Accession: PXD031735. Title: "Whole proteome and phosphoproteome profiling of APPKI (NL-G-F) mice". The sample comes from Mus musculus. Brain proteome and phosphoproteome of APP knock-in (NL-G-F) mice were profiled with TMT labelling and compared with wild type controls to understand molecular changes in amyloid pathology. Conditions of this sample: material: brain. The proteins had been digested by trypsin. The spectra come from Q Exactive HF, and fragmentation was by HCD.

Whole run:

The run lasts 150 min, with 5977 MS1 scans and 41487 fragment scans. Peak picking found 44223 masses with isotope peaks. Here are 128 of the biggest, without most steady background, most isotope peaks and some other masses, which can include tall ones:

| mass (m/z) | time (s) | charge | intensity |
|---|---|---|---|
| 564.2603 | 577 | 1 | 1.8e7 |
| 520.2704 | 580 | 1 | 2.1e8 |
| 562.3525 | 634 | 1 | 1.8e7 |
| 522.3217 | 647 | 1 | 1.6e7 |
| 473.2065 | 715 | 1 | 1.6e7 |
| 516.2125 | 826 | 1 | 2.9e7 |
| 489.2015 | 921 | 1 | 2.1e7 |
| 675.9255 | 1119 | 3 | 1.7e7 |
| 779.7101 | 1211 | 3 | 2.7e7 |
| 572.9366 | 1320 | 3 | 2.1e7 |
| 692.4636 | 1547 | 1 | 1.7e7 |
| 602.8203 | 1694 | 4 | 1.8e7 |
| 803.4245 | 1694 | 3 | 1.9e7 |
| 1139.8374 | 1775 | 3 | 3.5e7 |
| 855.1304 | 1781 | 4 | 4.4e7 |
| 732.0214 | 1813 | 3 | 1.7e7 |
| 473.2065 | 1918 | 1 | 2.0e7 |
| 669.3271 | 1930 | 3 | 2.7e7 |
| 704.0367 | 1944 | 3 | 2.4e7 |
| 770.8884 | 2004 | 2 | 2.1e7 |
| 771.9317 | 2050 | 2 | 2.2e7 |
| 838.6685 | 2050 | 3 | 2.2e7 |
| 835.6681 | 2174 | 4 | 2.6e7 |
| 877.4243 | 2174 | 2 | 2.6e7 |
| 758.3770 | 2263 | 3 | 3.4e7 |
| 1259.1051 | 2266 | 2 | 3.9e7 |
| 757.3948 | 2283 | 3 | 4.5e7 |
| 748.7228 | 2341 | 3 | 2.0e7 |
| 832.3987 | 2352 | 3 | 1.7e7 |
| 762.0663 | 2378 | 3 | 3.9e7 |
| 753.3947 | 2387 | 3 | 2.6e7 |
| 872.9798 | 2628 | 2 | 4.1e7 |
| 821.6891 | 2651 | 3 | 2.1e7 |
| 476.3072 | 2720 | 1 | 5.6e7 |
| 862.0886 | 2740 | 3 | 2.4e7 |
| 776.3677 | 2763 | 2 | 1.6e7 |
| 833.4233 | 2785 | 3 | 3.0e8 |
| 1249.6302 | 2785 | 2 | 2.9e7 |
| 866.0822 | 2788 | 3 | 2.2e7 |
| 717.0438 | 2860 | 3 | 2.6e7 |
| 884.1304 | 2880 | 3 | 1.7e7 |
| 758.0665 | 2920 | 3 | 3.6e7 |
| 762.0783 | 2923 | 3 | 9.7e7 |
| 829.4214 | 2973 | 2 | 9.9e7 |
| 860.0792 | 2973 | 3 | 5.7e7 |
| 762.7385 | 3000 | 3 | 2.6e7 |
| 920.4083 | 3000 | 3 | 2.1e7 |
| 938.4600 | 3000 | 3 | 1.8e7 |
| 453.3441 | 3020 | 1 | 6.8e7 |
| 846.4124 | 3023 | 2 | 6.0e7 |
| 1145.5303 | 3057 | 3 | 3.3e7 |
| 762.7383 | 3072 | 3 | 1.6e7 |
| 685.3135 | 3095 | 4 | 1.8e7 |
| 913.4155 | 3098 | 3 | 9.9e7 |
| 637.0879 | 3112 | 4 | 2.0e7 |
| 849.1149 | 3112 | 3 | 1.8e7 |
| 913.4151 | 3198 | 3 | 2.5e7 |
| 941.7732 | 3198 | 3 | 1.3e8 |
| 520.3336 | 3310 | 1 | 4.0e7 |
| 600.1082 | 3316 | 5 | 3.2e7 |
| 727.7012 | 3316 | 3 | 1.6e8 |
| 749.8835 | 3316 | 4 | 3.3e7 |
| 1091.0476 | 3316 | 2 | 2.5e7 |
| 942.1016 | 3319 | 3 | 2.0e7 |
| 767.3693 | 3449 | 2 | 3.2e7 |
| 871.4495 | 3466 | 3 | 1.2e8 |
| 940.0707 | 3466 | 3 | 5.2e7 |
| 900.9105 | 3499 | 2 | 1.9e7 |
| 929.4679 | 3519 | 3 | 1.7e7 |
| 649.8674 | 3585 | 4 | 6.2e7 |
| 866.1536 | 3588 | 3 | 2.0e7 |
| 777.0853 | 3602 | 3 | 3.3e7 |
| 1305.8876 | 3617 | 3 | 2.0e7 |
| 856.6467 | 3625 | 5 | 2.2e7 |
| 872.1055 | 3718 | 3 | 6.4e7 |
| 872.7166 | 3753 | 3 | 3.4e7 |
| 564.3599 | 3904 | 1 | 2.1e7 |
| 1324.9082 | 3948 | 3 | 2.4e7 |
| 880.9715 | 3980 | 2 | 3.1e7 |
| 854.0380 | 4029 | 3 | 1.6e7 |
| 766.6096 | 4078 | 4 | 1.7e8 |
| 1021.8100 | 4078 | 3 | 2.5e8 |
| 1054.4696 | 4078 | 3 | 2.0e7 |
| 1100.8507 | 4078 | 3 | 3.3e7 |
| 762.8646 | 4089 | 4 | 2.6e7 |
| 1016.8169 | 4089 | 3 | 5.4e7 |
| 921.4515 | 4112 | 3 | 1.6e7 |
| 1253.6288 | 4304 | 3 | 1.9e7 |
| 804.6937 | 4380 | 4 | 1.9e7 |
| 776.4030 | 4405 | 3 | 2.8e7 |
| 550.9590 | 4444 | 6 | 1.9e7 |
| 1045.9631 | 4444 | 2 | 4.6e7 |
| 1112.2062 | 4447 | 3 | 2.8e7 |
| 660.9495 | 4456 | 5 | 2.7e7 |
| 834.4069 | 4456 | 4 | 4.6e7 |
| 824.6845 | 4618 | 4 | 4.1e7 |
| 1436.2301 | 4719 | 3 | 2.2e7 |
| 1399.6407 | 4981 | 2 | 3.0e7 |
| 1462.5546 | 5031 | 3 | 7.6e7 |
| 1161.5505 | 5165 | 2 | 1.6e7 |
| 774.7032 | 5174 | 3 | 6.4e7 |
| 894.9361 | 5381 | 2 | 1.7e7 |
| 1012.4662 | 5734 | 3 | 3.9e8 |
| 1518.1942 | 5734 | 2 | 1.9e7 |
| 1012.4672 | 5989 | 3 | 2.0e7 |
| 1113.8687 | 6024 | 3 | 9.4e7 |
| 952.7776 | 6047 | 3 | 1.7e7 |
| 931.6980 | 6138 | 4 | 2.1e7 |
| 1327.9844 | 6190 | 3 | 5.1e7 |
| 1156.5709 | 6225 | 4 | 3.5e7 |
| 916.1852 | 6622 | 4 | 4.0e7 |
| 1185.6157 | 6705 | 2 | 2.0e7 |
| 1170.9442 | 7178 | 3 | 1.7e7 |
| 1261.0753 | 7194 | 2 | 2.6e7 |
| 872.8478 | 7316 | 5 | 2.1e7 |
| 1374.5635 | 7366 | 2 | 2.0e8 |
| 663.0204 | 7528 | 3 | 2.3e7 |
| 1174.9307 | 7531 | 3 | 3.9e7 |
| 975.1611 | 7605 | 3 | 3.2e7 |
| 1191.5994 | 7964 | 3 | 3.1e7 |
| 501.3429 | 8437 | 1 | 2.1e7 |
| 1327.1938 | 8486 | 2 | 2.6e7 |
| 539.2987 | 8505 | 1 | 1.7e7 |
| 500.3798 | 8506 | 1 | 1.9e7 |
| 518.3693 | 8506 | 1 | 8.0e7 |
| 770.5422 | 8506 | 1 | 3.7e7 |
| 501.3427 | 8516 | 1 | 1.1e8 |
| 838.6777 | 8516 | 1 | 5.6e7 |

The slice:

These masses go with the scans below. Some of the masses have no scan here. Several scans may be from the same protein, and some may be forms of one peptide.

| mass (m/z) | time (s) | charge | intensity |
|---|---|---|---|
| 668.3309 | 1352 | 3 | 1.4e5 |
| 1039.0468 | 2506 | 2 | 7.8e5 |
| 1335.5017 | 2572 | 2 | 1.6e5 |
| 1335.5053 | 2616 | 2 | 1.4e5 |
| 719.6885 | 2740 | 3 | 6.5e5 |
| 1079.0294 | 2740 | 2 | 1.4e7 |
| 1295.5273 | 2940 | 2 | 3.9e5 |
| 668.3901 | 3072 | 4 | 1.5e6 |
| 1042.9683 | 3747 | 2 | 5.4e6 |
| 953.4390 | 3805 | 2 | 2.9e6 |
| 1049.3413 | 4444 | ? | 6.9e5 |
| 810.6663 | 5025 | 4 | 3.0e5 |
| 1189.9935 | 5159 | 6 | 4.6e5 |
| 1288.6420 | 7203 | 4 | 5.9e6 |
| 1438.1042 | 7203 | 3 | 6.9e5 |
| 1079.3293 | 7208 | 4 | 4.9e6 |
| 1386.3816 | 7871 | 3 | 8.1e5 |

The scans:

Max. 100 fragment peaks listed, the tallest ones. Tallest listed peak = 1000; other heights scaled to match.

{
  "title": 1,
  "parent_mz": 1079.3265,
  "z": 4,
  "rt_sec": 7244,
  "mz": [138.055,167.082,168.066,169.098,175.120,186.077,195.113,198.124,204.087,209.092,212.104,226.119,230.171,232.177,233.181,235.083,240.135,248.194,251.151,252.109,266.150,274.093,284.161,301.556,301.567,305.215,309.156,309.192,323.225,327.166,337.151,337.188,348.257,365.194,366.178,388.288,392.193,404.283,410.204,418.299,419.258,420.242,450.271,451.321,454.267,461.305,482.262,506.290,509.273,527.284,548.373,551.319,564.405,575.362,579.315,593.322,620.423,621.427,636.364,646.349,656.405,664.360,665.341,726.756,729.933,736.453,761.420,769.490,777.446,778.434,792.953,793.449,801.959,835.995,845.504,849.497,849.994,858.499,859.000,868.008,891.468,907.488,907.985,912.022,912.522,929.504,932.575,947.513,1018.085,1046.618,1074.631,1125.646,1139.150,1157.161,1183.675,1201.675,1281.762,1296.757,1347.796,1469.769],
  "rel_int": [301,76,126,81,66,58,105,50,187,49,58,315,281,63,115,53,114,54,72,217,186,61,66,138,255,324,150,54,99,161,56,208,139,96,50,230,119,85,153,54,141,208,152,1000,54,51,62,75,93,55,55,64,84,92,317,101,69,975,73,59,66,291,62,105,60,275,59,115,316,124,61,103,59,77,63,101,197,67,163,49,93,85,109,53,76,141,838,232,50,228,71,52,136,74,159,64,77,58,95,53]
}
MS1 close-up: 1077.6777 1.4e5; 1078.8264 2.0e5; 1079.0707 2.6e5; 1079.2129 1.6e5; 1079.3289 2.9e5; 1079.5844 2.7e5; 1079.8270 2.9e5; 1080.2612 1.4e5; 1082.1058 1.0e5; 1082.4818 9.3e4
Candidate: (+304.21)-NSSAITS(+79.97)PK(+304.21)GS(+79.97)LPPAALEPQTTVIHNPVDGIK(+304.21) as its M+2 isotope [moderate]; (+304.21)-NSSAIT(+79.97)SPK(+304.21)GS(+79.97)LPPAALEPQTTVIHNPVDGIK(+304.21) as its M+2 isotope [very low]; (+304.21)-NSSAIT(+79.97)S(+79.97)PK(+304.21)GSLPPAALEPQTTVIHNPVDGIK(+304.21) as its M+2 isotope [very low]
Peak annotations (first sequence):
240.135  internal PAA
266.150  internal PPA
305.215  cleaved tag
309.156  internal PQT-H2O
327.166  internal PQT
337.188  internal PPAA
365.194  internal IHN
419.258  b1
450.271  internal PPAAL
451.321  y1
482.262  internal PAALE
506.290  b2
527.284  internal PQTTV
564.405  y2
579.315  internal PPAALE
593.322  b3
621.427  y3
636.364  a4
646.349  b4-H2O
664.360  b4
736.453  y4
777.446  b5
907.488  b12-H3PO4²⁺
907.985  b12-H3PO4²⁺ isotope
912.022  y14²⁺
912.522  y14²⁺ isotope
932.575  y6
947.513  b7-H3PO4
1046.618  y7
1183.675  y8
1296.757  y9

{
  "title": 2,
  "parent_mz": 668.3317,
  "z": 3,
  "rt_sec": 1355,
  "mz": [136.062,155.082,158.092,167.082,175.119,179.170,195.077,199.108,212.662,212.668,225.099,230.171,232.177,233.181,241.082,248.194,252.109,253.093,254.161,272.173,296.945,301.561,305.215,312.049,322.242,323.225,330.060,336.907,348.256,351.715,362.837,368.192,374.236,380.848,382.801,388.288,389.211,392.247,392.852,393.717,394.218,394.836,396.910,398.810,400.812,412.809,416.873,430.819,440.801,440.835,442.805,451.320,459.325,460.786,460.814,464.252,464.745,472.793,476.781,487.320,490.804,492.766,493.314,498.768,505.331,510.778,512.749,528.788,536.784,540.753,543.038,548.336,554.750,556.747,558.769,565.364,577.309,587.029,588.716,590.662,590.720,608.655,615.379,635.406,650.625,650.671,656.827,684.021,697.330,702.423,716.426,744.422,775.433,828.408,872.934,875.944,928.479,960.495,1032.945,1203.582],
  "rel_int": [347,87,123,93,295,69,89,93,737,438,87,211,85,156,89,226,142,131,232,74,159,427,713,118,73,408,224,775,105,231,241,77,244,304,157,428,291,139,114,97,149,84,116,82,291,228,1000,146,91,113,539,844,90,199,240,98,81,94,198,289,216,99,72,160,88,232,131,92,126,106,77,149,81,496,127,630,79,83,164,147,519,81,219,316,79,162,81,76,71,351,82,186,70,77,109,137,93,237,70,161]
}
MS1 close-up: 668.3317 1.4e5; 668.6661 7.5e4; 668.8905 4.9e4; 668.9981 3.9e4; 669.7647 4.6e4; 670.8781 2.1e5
Candidate: (+304.21)-S(+79.97)LQETDQDHNK(+304.21) [low]; (+304.21)-SLQET(+79.97)DQDHNK(+304.21) [low]
Peak annotations (first sequence):
305.215  cleaved tag
351.715  y3²⁺
451.320  y1
464.252  y5-H2O²⁺
464.745  y5-NH3²⁺
487.320  b2-H3PO4
548.336  y2-NH3
565.364  y2
615.379  b3-H3PO4
702.423  y3
744.422  b4-H3PO4
928.479  y5-NH3
960.495  b6-H3PO4
1203.582  b8-H3PO4

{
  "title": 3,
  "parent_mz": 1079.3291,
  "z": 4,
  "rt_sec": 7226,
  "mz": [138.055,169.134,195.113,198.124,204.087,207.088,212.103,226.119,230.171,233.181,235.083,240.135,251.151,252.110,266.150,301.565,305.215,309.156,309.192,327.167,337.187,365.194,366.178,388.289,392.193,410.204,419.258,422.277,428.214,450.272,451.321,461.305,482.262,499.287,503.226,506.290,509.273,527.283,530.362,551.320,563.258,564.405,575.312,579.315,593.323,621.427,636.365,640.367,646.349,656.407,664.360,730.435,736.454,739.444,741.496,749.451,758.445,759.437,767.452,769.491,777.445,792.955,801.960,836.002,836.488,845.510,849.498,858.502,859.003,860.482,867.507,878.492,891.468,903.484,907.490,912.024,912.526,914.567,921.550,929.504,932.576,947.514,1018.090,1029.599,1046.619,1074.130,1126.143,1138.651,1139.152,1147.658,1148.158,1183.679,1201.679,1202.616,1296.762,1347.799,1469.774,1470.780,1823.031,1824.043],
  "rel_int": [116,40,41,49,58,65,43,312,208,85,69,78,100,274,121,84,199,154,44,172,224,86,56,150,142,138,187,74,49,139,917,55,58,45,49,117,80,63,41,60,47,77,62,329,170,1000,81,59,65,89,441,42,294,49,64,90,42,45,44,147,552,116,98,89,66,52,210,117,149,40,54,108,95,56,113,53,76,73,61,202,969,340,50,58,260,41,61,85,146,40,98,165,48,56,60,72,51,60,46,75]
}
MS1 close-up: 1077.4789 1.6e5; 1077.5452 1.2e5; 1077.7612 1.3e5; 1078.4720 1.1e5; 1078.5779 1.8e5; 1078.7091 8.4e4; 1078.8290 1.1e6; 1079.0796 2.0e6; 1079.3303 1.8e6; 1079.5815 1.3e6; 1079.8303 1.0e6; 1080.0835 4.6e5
Candidate: (+304.21)-NSSAITS(+79.97)PK(+304.21)GS(+79.97)LPPAALEPQTTVIHNPVDGIK(+304.21) as its M+2 isotope [high]
Peak annotations:
195.113  internal PP
198.124  internal PQ-CO
212.103  internal NP
226.119  internal PQ
240.135  internal PAA
251.151  internal IH
252.110  internal HN
266.150  internal PPA
305.215  cleaved tag
309.156  internal PQT-H2O
327.167  internal PQT
337.187  internal PPAA
365.194  internal IHN
419.258  b1
428.214  internal PQTT
450.272  internal PPAAL
451.321  y1
482.262  internal PAALE
506.290  b2
527.283  internal PQTTV
530.362  internal PK(+304.21)
564.405  y2
575.312  b3-H2O
579.315  internal PPAALE
593.323  b3
621.427  y3
636.365  a4
640.367  y9-NH3²⁺
646.349  b4-H2O
664.360  b4
736.454  y4
749.451  a5
759.437  b5-H2O
767.452  b10-H3PO4²⁺
777.445  b5
860.482  b6-H2O
878.492  b6
907.490  b12-H3PO4²⁺
912.024  y14²⁺
912.526  y14²⁺ isotope
914.567  y6-H2O
932.576  y6
947.514  b7-H3PO4
1029.599  y7-NH3
1046.619  y7
1183.679  y8
1296.762  y9
1823.031  y14
1824.043  y14 isotope

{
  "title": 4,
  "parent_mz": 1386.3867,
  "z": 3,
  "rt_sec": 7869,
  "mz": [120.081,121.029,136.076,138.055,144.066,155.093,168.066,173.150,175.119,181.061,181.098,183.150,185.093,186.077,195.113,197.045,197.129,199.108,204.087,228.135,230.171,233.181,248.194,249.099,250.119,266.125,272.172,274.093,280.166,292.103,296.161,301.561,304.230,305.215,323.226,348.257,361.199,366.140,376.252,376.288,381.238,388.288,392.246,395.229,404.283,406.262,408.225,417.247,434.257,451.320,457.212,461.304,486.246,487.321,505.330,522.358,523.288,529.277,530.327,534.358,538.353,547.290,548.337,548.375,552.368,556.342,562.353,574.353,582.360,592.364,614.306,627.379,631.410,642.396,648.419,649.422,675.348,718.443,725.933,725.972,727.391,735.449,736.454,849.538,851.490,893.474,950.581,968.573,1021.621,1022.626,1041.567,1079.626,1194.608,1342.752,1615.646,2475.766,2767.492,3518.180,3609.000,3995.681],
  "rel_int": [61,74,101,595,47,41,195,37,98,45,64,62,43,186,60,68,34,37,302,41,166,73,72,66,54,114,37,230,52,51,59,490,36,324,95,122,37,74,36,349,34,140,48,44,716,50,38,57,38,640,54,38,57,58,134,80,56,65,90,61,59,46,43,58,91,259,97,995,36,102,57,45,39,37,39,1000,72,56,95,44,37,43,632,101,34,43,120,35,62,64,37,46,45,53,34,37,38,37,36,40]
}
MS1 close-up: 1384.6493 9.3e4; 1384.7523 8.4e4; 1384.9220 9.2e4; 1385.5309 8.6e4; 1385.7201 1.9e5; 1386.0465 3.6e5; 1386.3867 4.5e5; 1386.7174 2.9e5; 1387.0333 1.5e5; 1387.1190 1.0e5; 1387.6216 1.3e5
Candidate: (+304.21)-VTSPPT(+79.97)VQSTISSS(+79.97)PIHQLSSTIGTYATLSPTK(+304.21) as its M+2 isotope [very low]; (+304.21)-VTSPPT(+79.97)VQSTISSSPIHQLSS(+79.97)TIGTYATLSPTK(+304.21) as its M+2 isotope [very low]; (+304.21)-VTSPPT(+79.97)VQSTISSSPIHQLS(+79.97)STIGTYATLSPTK(+304.21) as its M+2 isotope [very low]; (+304.21)-VTSPPT(+79.97)VQSTISSSPIHQLSST(+79.97)IGTYATLSPTK(+304.21) as its M+2 isotope [very low]
Peak annotations (first sequence):
136.076  imm Y
181.098  internal PT-H2O
185.093  internal SP
195.113  internal PP
199.108  internal PT
228.135  internal VQ
266.125  internal HQ
305.215  cleaved tag
376.288  a1
404.283  b1
451.320  y1
487.321  b2-H2O
505.330  b2
534.358  y2-H2O
552.368  y2
574.353  b3-H2O
592.364  b3
631.410  y3-H2O
649.422  y3
718.443  y4-H2O
736.454  y4
849.538  y5
950.581  y6
968.573  b7-H3PO4
1021.621  y7
1022.626  y7 isotope
1194.608  b8
1342.752  y10

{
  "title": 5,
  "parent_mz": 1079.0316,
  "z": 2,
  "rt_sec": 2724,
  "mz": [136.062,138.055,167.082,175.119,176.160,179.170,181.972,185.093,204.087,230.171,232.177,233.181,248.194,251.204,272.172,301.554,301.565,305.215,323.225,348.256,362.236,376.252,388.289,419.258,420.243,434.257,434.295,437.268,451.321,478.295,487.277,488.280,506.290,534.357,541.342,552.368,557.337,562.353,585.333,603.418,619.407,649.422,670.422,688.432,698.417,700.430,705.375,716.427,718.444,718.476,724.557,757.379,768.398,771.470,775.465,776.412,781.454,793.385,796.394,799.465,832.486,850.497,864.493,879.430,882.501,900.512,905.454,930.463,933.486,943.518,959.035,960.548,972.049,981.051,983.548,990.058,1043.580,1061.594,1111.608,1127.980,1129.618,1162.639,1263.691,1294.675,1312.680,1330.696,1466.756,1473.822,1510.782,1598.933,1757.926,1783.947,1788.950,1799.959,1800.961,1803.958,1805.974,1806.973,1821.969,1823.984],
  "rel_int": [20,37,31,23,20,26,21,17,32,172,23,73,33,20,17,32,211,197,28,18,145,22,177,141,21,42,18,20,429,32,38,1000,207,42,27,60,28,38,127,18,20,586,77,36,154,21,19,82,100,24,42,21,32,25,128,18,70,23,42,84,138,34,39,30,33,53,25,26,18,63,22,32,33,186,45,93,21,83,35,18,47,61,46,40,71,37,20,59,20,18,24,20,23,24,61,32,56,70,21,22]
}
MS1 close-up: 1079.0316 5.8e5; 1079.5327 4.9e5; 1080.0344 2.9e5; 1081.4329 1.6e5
Candidate: (+304.21)-GGS(+79.97)PLTTTQGGS(+79.97)PTK(+304.21) [very high]
Peak annotations:
305.215  cleaved tag
362.236  b1
419.258  b2
434.295  y1-NH3
451.321  y1
488.280  b3-H3PO4
534.357  y2-H2O
552.368  y2
585.333  b4-H3PO4
649.422  y3
698.417  b5-H3PO4
718.444  y4-H3PO4
768.398  a5
775.465  y5-H3PO4
796.394  b5
799.465  b6-H3PO4
832.486  y6-H3PO4
879.430  b6-H2O
900.512  b7-H3PO4
930.463  y6
960.548  y7-H3PO4
1061.594  y8-H3PO4
1129.618  b9-H3PO4
1162.639  y9-H3PO4
1263.691  y10-H3PO4
1473.822  y12-H3PO4

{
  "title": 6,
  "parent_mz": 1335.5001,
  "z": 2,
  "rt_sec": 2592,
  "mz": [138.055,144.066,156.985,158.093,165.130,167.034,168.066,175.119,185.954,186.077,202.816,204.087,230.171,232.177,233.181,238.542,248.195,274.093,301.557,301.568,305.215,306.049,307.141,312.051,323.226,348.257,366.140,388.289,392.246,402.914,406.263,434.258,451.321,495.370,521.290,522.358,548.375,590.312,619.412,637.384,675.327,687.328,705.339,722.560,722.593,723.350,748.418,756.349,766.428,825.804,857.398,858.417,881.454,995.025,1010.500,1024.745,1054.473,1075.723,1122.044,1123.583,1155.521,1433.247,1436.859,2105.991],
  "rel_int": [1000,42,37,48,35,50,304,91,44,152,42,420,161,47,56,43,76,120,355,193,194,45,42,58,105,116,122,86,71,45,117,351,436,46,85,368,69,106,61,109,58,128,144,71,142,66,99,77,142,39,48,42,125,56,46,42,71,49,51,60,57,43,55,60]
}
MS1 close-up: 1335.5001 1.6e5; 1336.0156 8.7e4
Candidate: (+304.21)-ESSDS(+79.97)T(+79.97)NT(+79.97)T(+79.97)IEDEDAK(+304.21) [low]; (+304.21)-ESS(+79.97)DS(+79.97)T(+79.97)NT(+79.97)TIEDEDAK(+304.21) [very low]; (+304.21)-ESS(+79.97)DS(+79.97)TNT(+79.97)T(+79.97)IEDEDAK(+304.21) [very low]; (+304.21)-ESS(+79.97)DS(+79.97)T(+79.97)NTT(+79.97)IEDEDAK(+304.21) [very low]
Peak annotations (first sequence):
305.215  cleaved tag
406.263  a1
434.258  b1
451.321  y1
521.290  b2
522.358  y2
590.312  b3-H2O
637.384  y3
705.339  b4-H2O
723.350  b4
748.418  y4-H2O
766.428  y4
881.454  y5
1010.500  y6
1123.583  y7

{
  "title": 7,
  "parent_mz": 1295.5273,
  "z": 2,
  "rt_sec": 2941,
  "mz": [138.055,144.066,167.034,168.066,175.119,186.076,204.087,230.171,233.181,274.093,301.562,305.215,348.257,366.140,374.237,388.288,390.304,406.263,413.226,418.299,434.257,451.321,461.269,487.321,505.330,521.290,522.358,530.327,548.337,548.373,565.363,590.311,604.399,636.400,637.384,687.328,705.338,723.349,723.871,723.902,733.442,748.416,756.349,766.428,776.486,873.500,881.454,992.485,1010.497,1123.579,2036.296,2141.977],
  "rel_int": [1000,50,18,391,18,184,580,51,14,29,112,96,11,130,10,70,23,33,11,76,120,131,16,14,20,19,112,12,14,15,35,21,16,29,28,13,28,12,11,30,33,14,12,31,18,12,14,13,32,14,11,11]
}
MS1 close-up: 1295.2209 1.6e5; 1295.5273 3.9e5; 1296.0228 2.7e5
Candidate: (+304.21)-ESSDS(+79.97)T(+79.97)NT(+79.97)TIEDEDAK(+304.21) [very low]; (+304.21)-ESSDS(+79.97)TNT(+79.97)T(+79.97)IEDEDAK(+304.21) [very low]; (+304.21)-ESSDS(+79.97)T(+79.97)NTT(+79.97)IEDEDAK(+304.21) [very low]; (+304.21)-ESSDST(+79.97)NT(+79.97)T(+79.97)IEDEDAK(+304.21) [very low]
Peak annotations (first sequence):
305.215  cleaved tag
406.263  a1
434.257  b1
451.321  y1
505.330  y2-NH3
521.290  b2
522.358  y2
590.311  b3-H2O
637.384  y3
705.338  b4-H2O
723.349  b4
748.416  y4-H2O
766.428  y4
881.454  y5
992.485  y6-H2O
1010.497  y6
1123.579  y7

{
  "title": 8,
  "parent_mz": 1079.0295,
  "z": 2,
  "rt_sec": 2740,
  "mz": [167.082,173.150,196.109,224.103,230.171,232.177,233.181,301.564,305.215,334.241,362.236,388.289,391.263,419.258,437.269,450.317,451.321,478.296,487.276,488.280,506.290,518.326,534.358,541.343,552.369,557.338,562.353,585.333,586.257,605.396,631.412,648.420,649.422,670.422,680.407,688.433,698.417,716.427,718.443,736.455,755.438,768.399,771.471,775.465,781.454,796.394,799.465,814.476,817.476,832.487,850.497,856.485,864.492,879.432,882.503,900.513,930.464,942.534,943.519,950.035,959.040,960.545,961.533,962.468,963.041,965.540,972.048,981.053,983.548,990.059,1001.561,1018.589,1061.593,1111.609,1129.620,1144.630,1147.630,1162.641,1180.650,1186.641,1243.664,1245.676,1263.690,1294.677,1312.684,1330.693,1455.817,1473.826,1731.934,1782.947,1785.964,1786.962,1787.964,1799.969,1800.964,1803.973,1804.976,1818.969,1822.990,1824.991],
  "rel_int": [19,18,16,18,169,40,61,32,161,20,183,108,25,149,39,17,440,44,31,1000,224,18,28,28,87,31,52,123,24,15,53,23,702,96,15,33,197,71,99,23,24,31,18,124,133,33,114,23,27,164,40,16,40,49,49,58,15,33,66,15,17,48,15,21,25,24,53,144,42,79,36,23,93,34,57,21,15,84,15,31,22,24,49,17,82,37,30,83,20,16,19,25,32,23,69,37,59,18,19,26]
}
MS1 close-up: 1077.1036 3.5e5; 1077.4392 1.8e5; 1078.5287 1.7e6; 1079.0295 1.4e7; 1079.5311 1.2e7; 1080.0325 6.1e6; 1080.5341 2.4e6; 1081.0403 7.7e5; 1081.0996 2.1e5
Same precursor as scan 5 and at about the same time. Shared peaks include that scan's b1, b2, b5, y1, y2, y3 and y6.
Candidate: (+304.21)-GGS(+79.97)PLTTTQGGS(+79.97)PTK(+304.21) [very high]
Peak annotations:
305.215  cleaved tag
334.241  a1
362.236  b1
391.263  a2
419.258  b2
451.321  y1
488.280  b3-H3PO4
534.358  y2-H2O
552.369  y2
585.333  b4-H3PO4
586.257  b3
631.412  y3-H2O
649.422  y3
698.417  b5-H3PO4
718.443  y4-H3PO4
768.399  a5
775.465  y5-H3PO4
796.394  b5
799.465  b6-H3PO4
832.487  y6-H3PO4
879.432  b6-H2O
900.513  b7-H3PO4
930.464  y6
960.545  y7-H3PO4
1001.561  b8-H3PO4
1061.593  y8-H3PO4
1129.620  b9-H3PO4
1162.641  y9-H3PO4
1186.641  b10-H3PO4
1243.664  b11-H3PO4
1263.690  y10-H3PO4
1473.826  y12-H3PO4

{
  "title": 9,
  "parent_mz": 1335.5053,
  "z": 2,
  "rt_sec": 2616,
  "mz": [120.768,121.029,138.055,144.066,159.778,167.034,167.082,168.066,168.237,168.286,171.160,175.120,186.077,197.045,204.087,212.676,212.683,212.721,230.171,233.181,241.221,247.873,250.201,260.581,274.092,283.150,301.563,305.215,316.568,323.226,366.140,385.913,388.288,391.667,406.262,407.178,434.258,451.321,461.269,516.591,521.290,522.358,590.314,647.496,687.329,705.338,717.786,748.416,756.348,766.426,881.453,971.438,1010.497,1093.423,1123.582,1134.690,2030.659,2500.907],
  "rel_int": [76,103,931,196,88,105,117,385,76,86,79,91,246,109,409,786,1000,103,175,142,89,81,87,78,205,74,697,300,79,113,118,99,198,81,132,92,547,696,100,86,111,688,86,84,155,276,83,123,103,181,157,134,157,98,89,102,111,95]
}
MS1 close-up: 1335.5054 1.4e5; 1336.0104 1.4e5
Candidate: (+304.21)-ESS(+79.97)DS(+79.97)T(+79.97)NT(+79.97)TIEDEDAK(+304.21) [very low]; (+304.21)-ESS(+79.97)DS(+79.97)TNT(+79.97)T(+79.97)IEDEDAK(+304.21) [very low]; (+304.21)-ESS(+79.97)DS(+79.97)T(+79.97)NTT(+79.97)IEDEDAK(+304.21) [very low]; (+304.21)-ESS(+79.97)DST(+79.97)NT(+79.97)T(+79.97)IEDEDAK(+304.21) [very low]
Peak annotations (first sequence):
305.215  cleaved tag
406.262  a1
434.258  b1
451.321  y1
521.290  b2
522.358  y2
590.314  b3-H3PO4
705.338  b4-H3PO4
748.416  y4-H2O
766.426  y4
881.453  y5
1010.497  y6
1123.582  y7

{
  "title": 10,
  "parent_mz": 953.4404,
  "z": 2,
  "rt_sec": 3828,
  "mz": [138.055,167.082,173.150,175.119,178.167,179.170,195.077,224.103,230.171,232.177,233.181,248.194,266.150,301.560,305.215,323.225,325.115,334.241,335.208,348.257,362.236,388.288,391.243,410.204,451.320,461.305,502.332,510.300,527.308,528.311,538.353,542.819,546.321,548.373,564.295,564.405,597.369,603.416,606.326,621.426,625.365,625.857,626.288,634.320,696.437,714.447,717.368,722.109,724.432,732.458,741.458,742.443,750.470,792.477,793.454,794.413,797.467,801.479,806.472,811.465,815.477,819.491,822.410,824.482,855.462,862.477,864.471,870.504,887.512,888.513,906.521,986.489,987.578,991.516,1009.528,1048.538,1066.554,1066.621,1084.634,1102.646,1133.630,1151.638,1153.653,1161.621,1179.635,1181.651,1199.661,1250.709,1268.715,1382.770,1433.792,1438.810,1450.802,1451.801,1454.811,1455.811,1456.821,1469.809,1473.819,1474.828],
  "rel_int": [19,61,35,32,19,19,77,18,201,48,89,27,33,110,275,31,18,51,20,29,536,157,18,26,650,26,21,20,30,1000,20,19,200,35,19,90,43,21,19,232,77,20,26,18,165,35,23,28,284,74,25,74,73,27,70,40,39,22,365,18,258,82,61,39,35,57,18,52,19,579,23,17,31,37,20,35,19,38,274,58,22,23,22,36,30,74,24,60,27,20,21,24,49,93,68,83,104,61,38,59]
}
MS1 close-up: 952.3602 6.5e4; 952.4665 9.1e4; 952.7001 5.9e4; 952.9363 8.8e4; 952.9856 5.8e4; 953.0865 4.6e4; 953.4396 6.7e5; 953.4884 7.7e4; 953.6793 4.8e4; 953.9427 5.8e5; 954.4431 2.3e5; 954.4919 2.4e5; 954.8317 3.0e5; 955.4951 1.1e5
Candidate: (+304.21)-GPS(+79.97)PVS(+79.97)S(+79.97)EGIK(+304.21) [high]
Peak annotations:
305.215  cleaved tag
334.241  a1
362.236  b1
451.320  y1
528.311  b3-H3PO4
564.405  y2
603.416  y3-H2O
621.426  y3
625.365  b4-H3PO4
626.288  b3
724.432  b5-H3PO4
732.458  y4-H2O
750.470  y4
794.413  a5
819.491  y5-H3PO4
822.410  b5
986.489  y6-H3PO4

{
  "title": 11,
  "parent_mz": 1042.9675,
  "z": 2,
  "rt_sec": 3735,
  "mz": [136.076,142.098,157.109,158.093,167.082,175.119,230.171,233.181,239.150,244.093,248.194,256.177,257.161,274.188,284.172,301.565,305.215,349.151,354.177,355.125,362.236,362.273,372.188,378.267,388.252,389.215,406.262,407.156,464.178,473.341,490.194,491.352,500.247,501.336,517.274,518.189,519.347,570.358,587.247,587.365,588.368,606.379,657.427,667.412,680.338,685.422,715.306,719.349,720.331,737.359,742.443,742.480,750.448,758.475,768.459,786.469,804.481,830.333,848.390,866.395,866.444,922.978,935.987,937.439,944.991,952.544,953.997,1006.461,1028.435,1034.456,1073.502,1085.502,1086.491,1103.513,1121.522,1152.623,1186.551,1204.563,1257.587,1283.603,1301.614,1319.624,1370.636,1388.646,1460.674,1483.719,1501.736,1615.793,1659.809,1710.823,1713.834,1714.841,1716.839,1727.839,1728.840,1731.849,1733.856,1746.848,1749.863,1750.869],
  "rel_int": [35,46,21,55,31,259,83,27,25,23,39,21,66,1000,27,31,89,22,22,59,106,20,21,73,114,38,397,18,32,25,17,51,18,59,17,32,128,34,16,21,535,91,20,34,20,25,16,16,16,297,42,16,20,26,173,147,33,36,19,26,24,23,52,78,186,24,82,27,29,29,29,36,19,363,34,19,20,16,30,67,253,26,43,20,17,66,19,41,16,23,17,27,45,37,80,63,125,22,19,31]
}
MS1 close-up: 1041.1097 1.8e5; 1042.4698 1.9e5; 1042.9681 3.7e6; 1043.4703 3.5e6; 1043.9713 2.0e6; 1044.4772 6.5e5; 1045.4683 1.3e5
Candidate: (+304.21)-TLS(+79.97)PTPS(+79.97)AEGYQDVR [high]
Peak annotations:
136.076  imm Y
157.109  y1-H2O
158.093  y1-NH3
175.119  y1
244.093  internal QD
256.177  y2-H2O
257.161  y2-NH3
274.188  y2
305.215  cleaved tag
349.151  internal GYQ
372.188  y3-NH3
378.267  a1
389.215  y3
406.262  b1
407.156  internal YQD
464.178  internal GYQD
491.352  a2
500.247  y4-NH3
501.336  b2-H2O
517.274  y4
519.347  b2
588.368  b3-H3PO4
680.338  y5
685.422  b4-H3PO4
719.349  y6-H2O
720.331  y6-NH3
737.359  y6
786.469  b5-H3PO4
848.390  y7-H2O
866.395  y7
866.444  b5-H2O
937.439  y8
1006.461  y9-H3PO4
1034.456  parent-NH3²⁺
1103.513  y10-H3PO4
1204.563  y11-H3PO4
1301.614  y12-H3PO4

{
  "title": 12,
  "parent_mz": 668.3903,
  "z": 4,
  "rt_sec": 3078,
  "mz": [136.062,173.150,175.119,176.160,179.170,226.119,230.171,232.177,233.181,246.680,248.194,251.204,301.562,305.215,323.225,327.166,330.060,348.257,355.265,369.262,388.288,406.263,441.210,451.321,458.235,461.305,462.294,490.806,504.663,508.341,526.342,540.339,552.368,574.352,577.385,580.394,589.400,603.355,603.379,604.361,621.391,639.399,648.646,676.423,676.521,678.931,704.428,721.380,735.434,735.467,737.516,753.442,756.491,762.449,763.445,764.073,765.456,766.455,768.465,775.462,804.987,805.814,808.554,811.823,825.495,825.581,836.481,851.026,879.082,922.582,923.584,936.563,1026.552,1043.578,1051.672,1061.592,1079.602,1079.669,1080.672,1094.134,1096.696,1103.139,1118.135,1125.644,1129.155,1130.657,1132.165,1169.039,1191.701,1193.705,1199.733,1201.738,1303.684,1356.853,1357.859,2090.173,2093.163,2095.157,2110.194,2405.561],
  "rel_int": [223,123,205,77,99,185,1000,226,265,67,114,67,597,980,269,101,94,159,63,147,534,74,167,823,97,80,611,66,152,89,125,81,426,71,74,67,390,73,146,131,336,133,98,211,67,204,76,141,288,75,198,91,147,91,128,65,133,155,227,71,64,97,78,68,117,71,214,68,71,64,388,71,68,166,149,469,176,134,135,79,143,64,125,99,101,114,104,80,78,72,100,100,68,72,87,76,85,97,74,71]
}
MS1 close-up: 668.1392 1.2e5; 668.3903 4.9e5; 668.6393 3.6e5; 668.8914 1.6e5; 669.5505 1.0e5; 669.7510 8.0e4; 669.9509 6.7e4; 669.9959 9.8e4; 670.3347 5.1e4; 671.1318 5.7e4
Candidate: (+304.21)-K(+304.21)ADGVK(+304.21)PQT(+79.97)NSTK(+304.21) [high]
Peak annotations:
305.215  cleaved tag
369.262  b1²⁺
451.321  y1
462.294  b3²⁺
490.806  b4²⁺
504.663  b6³⁺
540.339  b5²⁺
552.368  y2
589.400  internal GVK(+304.21)
621.391  y3-H2O
639.399  y3
704.428  internal DGVK(+304.21)
735.434  y4-H2O
737.516  b1
753.442  y4
756.491  b6²⁺
808.554  b2
825.495  y10-H3PO4²⁺
836.481  y5-H3PO4
923.584  b3
1051.672  a5
1061.592  y7-H3PO4
1079.669  b5
1080.672  b5 isotope

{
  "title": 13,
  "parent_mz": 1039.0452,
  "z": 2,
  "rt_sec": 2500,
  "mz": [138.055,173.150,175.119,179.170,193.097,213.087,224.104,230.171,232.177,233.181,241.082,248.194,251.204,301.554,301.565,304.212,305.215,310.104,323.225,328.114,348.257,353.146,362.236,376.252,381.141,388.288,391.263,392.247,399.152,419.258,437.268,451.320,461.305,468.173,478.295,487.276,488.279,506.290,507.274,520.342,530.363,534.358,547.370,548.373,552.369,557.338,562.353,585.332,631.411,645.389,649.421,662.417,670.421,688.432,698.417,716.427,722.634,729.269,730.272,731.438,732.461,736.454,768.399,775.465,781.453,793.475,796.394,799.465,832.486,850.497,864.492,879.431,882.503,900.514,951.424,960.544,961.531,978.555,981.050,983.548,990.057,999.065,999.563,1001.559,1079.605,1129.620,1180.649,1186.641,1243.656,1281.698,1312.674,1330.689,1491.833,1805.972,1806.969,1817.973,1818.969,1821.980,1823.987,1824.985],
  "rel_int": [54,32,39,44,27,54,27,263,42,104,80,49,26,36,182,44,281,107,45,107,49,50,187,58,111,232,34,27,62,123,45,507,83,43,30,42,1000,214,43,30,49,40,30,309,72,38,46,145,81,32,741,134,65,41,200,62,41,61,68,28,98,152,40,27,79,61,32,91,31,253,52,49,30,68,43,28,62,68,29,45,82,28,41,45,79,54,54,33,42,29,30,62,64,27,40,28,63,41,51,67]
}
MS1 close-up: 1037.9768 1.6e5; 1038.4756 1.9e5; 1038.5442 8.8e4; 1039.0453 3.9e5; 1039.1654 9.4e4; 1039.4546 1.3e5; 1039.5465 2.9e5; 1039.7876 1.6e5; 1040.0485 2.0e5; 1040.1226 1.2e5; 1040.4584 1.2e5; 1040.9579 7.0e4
Compared with scan 8, the neutral mass is about 79.97 Da lighter. Shared peaks include scan 8's b1, b2, b5, y1, y2 and y3. Shifted by that mass: that scan's y6 to 850.497.
Candidate: (+304.21)-GGS(+79.97)PLTTTQGGSPTK(+304.21) [very high]
Peak annotations:
305.215  cleaved tag
362.236  b1
391.263  a2
419.258  b2
451.320  y1
488.279  b3-H3PO4
534.358  y2-H2O
552.369  y2
585.332  b4-H3PO4
631.411  y3-H2O
649.421  y3
698.417  b5-H3PO4
736.454  y4
768.399  a5
775.465  y5-H2O
793.475  y5
796.394  b5
799.465  b6-H3PO4
832.486  y6-H2O
850.497  y6
879.431  b6-H2O
900.514  b7-H3PO4
960.544  y7-H2O
961.531  y7-NH3
978.555  y7
990.057  parent-H3PO4²⁺
1001.559  b8-H3PO4
1079.605  y8
1129.620  b9-H3PO4
1180.649  y9
1186.641  b10-H3PO4
1243.656  b11-H3PO4
1281.698  y10
1330.689  b12-H3PO4
1491.833  y12

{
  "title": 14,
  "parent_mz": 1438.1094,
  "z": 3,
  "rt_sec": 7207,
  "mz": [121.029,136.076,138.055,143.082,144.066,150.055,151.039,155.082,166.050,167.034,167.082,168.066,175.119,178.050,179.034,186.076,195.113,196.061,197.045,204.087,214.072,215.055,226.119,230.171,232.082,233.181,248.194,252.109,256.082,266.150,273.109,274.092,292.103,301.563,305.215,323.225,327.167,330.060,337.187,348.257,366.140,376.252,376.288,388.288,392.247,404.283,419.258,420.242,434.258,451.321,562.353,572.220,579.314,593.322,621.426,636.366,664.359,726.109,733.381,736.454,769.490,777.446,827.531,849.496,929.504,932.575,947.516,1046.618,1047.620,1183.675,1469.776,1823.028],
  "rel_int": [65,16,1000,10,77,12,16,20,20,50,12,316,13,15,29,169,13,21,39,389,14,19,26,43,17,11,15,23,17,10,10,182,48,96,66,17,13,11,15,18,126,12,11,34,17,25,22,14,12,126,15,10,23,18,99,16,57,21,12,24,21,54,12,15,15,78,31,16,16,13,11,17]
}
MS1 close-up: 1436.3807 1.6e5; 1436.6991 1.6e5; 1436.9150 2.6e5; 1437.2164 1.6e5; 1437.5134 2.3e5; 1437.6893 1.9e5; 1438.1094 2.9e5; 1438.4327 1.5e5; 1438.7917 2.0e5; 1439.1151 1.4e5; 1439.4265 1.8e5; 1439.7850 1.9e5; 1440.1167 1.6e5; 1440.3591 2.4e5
Candidate: (+304.21)-NSSAITS(+79.97)PK(+304.21)GS(+79.97)LPPAALEPQTTVIHNPVDGIK(+304.21) [low]; (+304.21)-NSSAIT(+79.97)SPK(+304.21)GS(+79.97)LPPAALEPQTTVIHNPVDGIK(+304.21) [very low]; (+304.21)-NSSAITS(+79.97)PK(+304.21)GSLPPAALEPQTT(+79.97)VIHNPVDGIK(+304.21) [very low]; (+304.21)-NSSAITS(+79.97)PK(+304.21)GSLPPAALEPQT(+79.97)TVIHNPVDGIK(+304.21) [very low]
Peak annotations (first sequence):
305.215  cleaved tag
419.258  b1
451.321  y1
593.322  b3
621.426  y3
636.366  a4
664.359  b4
736.454  y4
777.446  b5
932.575  y6
947.516  b7-H3PO4
1046.618  y7
1047.620  y7 isotope
1183.675  y8
1823.028  y14

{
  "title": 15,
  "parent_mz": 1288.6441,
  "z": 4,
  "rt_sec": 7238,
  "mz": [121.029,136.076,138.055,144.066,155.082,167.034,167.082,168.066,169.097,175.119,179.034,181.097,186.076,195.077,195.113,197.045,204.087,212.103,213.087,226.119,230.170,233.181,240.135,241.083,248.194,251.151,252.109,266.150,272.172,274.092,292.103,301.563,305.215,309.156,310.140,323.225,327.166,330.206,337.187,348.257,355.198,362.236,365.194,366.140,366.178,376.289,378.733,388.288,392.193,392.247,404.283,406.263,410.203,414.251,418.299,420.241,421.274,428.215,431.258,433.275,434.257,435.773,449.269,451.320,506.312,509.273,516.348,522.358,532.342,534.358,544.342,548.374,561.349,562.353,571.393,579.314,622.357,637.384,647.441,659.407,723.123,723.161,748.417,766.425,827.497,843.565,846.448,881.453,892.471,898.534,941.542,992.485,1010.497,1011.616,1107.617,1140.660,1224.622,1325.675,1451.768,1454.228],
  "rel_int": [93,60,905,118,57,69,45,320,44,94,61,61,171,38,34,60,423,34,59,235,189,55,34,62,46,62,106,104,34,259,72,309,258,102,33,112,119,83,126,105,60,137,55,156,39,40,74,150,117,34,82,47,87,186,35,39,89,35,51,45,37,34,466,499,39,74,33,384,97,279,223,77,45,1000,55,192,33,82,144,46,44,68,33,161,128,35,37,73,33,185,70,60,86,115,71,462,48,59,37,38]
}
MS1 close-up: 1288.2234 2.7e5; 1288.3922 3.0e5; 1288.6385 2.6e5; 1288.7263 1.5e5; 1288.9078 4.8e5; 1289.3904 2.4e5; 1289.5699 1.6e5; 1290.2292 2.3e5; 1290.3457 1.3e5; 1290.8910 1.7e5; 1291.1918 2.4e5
Candidate: (+304.21)-GSLPPAALEPQTT(+79.97)VIHNPVDGIK(+304.21)ES(+79.97)SDSTNTTIEDEDAK(+304.21) as its M+2 isotope [very low]; (+304.21)-GSLPPAALEPQTT(+79.97)VIHNPVDGIK(+304.21)ESS(+79.97)DSTNTTIEDEDAK(+304.21) as its M+2 isotope [very low]; (+304.21)-GSLPPAALEPQTT(+79.97)VIHNPVDGIK(+304.21)ESSDS(+79.97)TNTTIEDEDAK(+304.21) as its M+2 isotope [very low]; (+304.21)-GSLPPAALEPQT(+79.97)TVIHNPVDGIK(+304.21)ES(+79.97)SDSTNTTIEDEDAK(+304.21) as its M+2 isotope [very low]
Peak annotations (first sequence):
240.135  internal PAA
266.150  internal PPA
305.215  cleaved tag
309.156  internal PQT-H2O
327.166  internal PQT
337.187  internal PPAA
362.236  b1
365.194  internal IHN
421.274  a2
431.258  b2-H2O
449.269  b2
451.320  y1
522.358  y2
534.358  a3
544.342  b3-H2O
562.353  b3
579.314  internal PPAALE
637.384  y3
659.407  b4
748.417  y4-H2O
766.425  y4
827.497  b6
881.453  y5
898.534  b7
992.485  y6-H2O
1010.497  y6
1011.616  b8
1140.660  b9
1224.622  y8
1325.675  y9

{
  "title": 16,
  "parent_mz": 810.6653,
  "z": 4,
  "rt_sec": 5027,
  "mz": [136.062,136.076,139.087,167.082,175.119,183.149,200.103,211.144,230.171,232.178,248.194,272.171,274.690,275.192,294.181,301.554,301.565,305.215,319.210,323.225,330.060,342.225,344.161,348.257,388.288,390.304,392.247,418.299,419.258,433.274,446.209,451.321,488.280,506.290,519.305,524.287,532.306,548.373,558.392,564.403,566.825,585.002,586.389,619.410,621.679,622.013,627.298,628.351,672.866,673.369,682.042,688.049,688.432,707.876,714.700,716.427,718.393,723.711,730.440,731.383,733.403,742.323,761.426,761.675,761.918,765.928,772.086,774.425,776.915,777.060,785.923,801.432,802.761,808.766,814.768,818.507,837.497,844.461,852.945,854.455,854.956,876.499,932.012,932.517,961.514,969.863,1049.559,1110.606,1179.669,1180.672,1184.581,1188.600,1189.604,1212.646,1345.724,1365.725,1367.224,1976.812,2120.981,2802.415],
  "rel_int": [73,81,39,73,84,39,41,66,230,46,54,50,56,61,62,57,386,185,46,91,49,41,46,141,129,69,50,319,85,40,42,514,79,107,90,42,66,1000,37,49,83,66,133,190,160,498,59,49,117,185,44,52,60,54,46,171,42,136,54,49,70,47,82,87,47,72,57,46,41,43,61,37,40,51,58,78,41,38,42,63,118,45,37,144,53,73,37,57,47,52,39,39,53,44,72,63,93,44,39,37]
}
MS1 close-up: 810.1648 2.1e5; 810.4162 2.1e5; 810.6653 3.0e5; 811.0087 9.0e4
Candidate: (+304.21)-NSPLPYRPDS(+79.97)RPLT(+79.97)PTYAQAPK(+304.21) as its M+2 isotope [high]; (+304.21)-NSPLPYRPDSRPLT(+79.97)PTY(+79.97)AQAPK(+304.21) as its M+2 isotope [very low]
Peak annotations (first sequence):
136.076  imm Y
274.690  y2²⁺
275.192  y2²⁺ isotope
305.215  cleaved tag
419.258  b1
451.321  y1
488.280  b2-H2O
506.290  b2
548.373  y2
566.825  b7²⁺
619.410  y3
672.866  b9²⁺
673.369  b9²⁺ isotope
688.432  a4
716.427  b4
730.440  y4-NH3
776.915  y11-H2O²⁺
818.507  y5
854.956  y12-H2O²⁺
1179.669  y8
1180.672  y8 isotope

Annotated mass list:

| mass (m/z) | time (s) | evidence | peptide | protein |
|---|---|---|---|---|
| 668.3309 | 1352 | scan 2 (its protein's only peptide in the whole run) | (+304.21)-S(+79.97)LQETDQDHNK(+304.21) (site uncertain) | Usp45 (rests on one peptide) |
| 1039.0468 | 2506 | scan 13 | (+304.21)-GGS(+79.97)PLTTTQGGSPTK(+304.21) | Ctnnd2 |
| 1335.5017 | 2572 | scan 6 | (+304.21)-ESSDS(+79.97)T(+79.97)NT(+79.97)T(+79.97)IEDEDAK(+304.21) (site uncertain) | Camk2b |
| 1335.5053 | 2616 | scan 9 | (+304.21)-ESS(+79.97)DS(+79.97)T(+79.97)NT(+79.97)TIEDEDAK(+304.21) (site uncertain) | Camk2b |
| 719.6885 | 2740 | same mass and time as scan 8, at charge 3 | (+304.21)-GGS(+79.97)PLTTTQGGS(+79.97)PTK(+304.21) | Ctnnd2 |
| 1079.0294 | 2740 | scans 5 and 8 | (+304.21)-GGS(+79.97)PLTTTQGGS(+79.97)PTK(+304.21) | Ctnnd2 |
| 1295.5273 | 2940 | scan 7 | (+304.21)-ESSDS(+79.97)T(+79.97)NT(+79.97)TIEDEDAK(+304.21) (site uncertain) | Camk2b |
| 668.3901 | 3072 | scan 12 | (+304.21)-K(+304.21)ADGVK(+304.21)PQT(+79.97)NSTK(+304.21) | Camk2b |
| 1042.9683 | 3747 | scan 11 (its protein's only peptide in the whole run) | (+304.21)-TLS(+79.97)PTPS(+79.97)AEGYQDVR | Ablim1 (rests on one peptide) |
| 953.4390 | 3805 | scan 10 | (+304.21)-GPS(+79.97)PVS(+79.97)S(+79.97)EGIK(+304.21) | Slc12a5 |
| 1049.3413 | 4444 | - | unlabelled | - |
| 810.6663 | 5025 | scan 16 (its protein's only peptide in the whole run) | (+304.21)-NSPLPYRPDS(+79.97)RPLT(+79.97)PTYAQAPK(+304.21) as its M+2 isotope (site uncertain) | Ablim1 (rests on one peptide) |
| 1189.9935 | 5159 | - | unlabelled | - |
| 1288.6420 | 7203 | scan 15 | (+304.21)-GSLPPAALEPQTT(+79.97)VIHNPVDGIK(+304.21)ES(+79.97)SDSTNTTIEDEDAK(+304.21) as its M+2 isotope (only a guess) | Camk2b, if the peptide is right |
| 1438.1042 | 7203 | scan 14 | (+304.21)-NSSAITS(+79.97)PK(+304.21)GS(+79.97)LPPAALEPQTTVIHNPVDGIK(+304.21) (only a guess) | Camk2b, if the peptide is right |
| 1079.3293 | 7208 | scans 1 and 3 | (+304.21)-NSSAITS(+79.97)PK(+304.21)GS(+79.97)LPPAALEPQTTVIHNPVDGIK(+304.21) as its M+2 isotope | Camk2b |
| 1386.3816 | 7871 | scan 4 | (+304.21)-VTSPPT(+79.97)VQSTISSS(+79.97)PIHQLSSTIGTYATLSPTK(+304.21) as its M+2 isotope (only a guess) | Ctnnd2, if the peptide is right |

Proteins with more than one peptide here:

- Scans 1, 3, 6, 7, 9 and 12: 3 peptides of Calcium/calmodulin-dependent protein kinase type II subunit beta (Camk2b, P28652). These scans cover residues 348-408 of its 542 residues. Scans 14 and 15 may belong here too.
- Scans 11 and 16: 2 peptides of Actin-binding LIM protein 1 (Ablim1, Q8K4G5). These scans cover residues 473-487 and 573-594 of its 861 residues.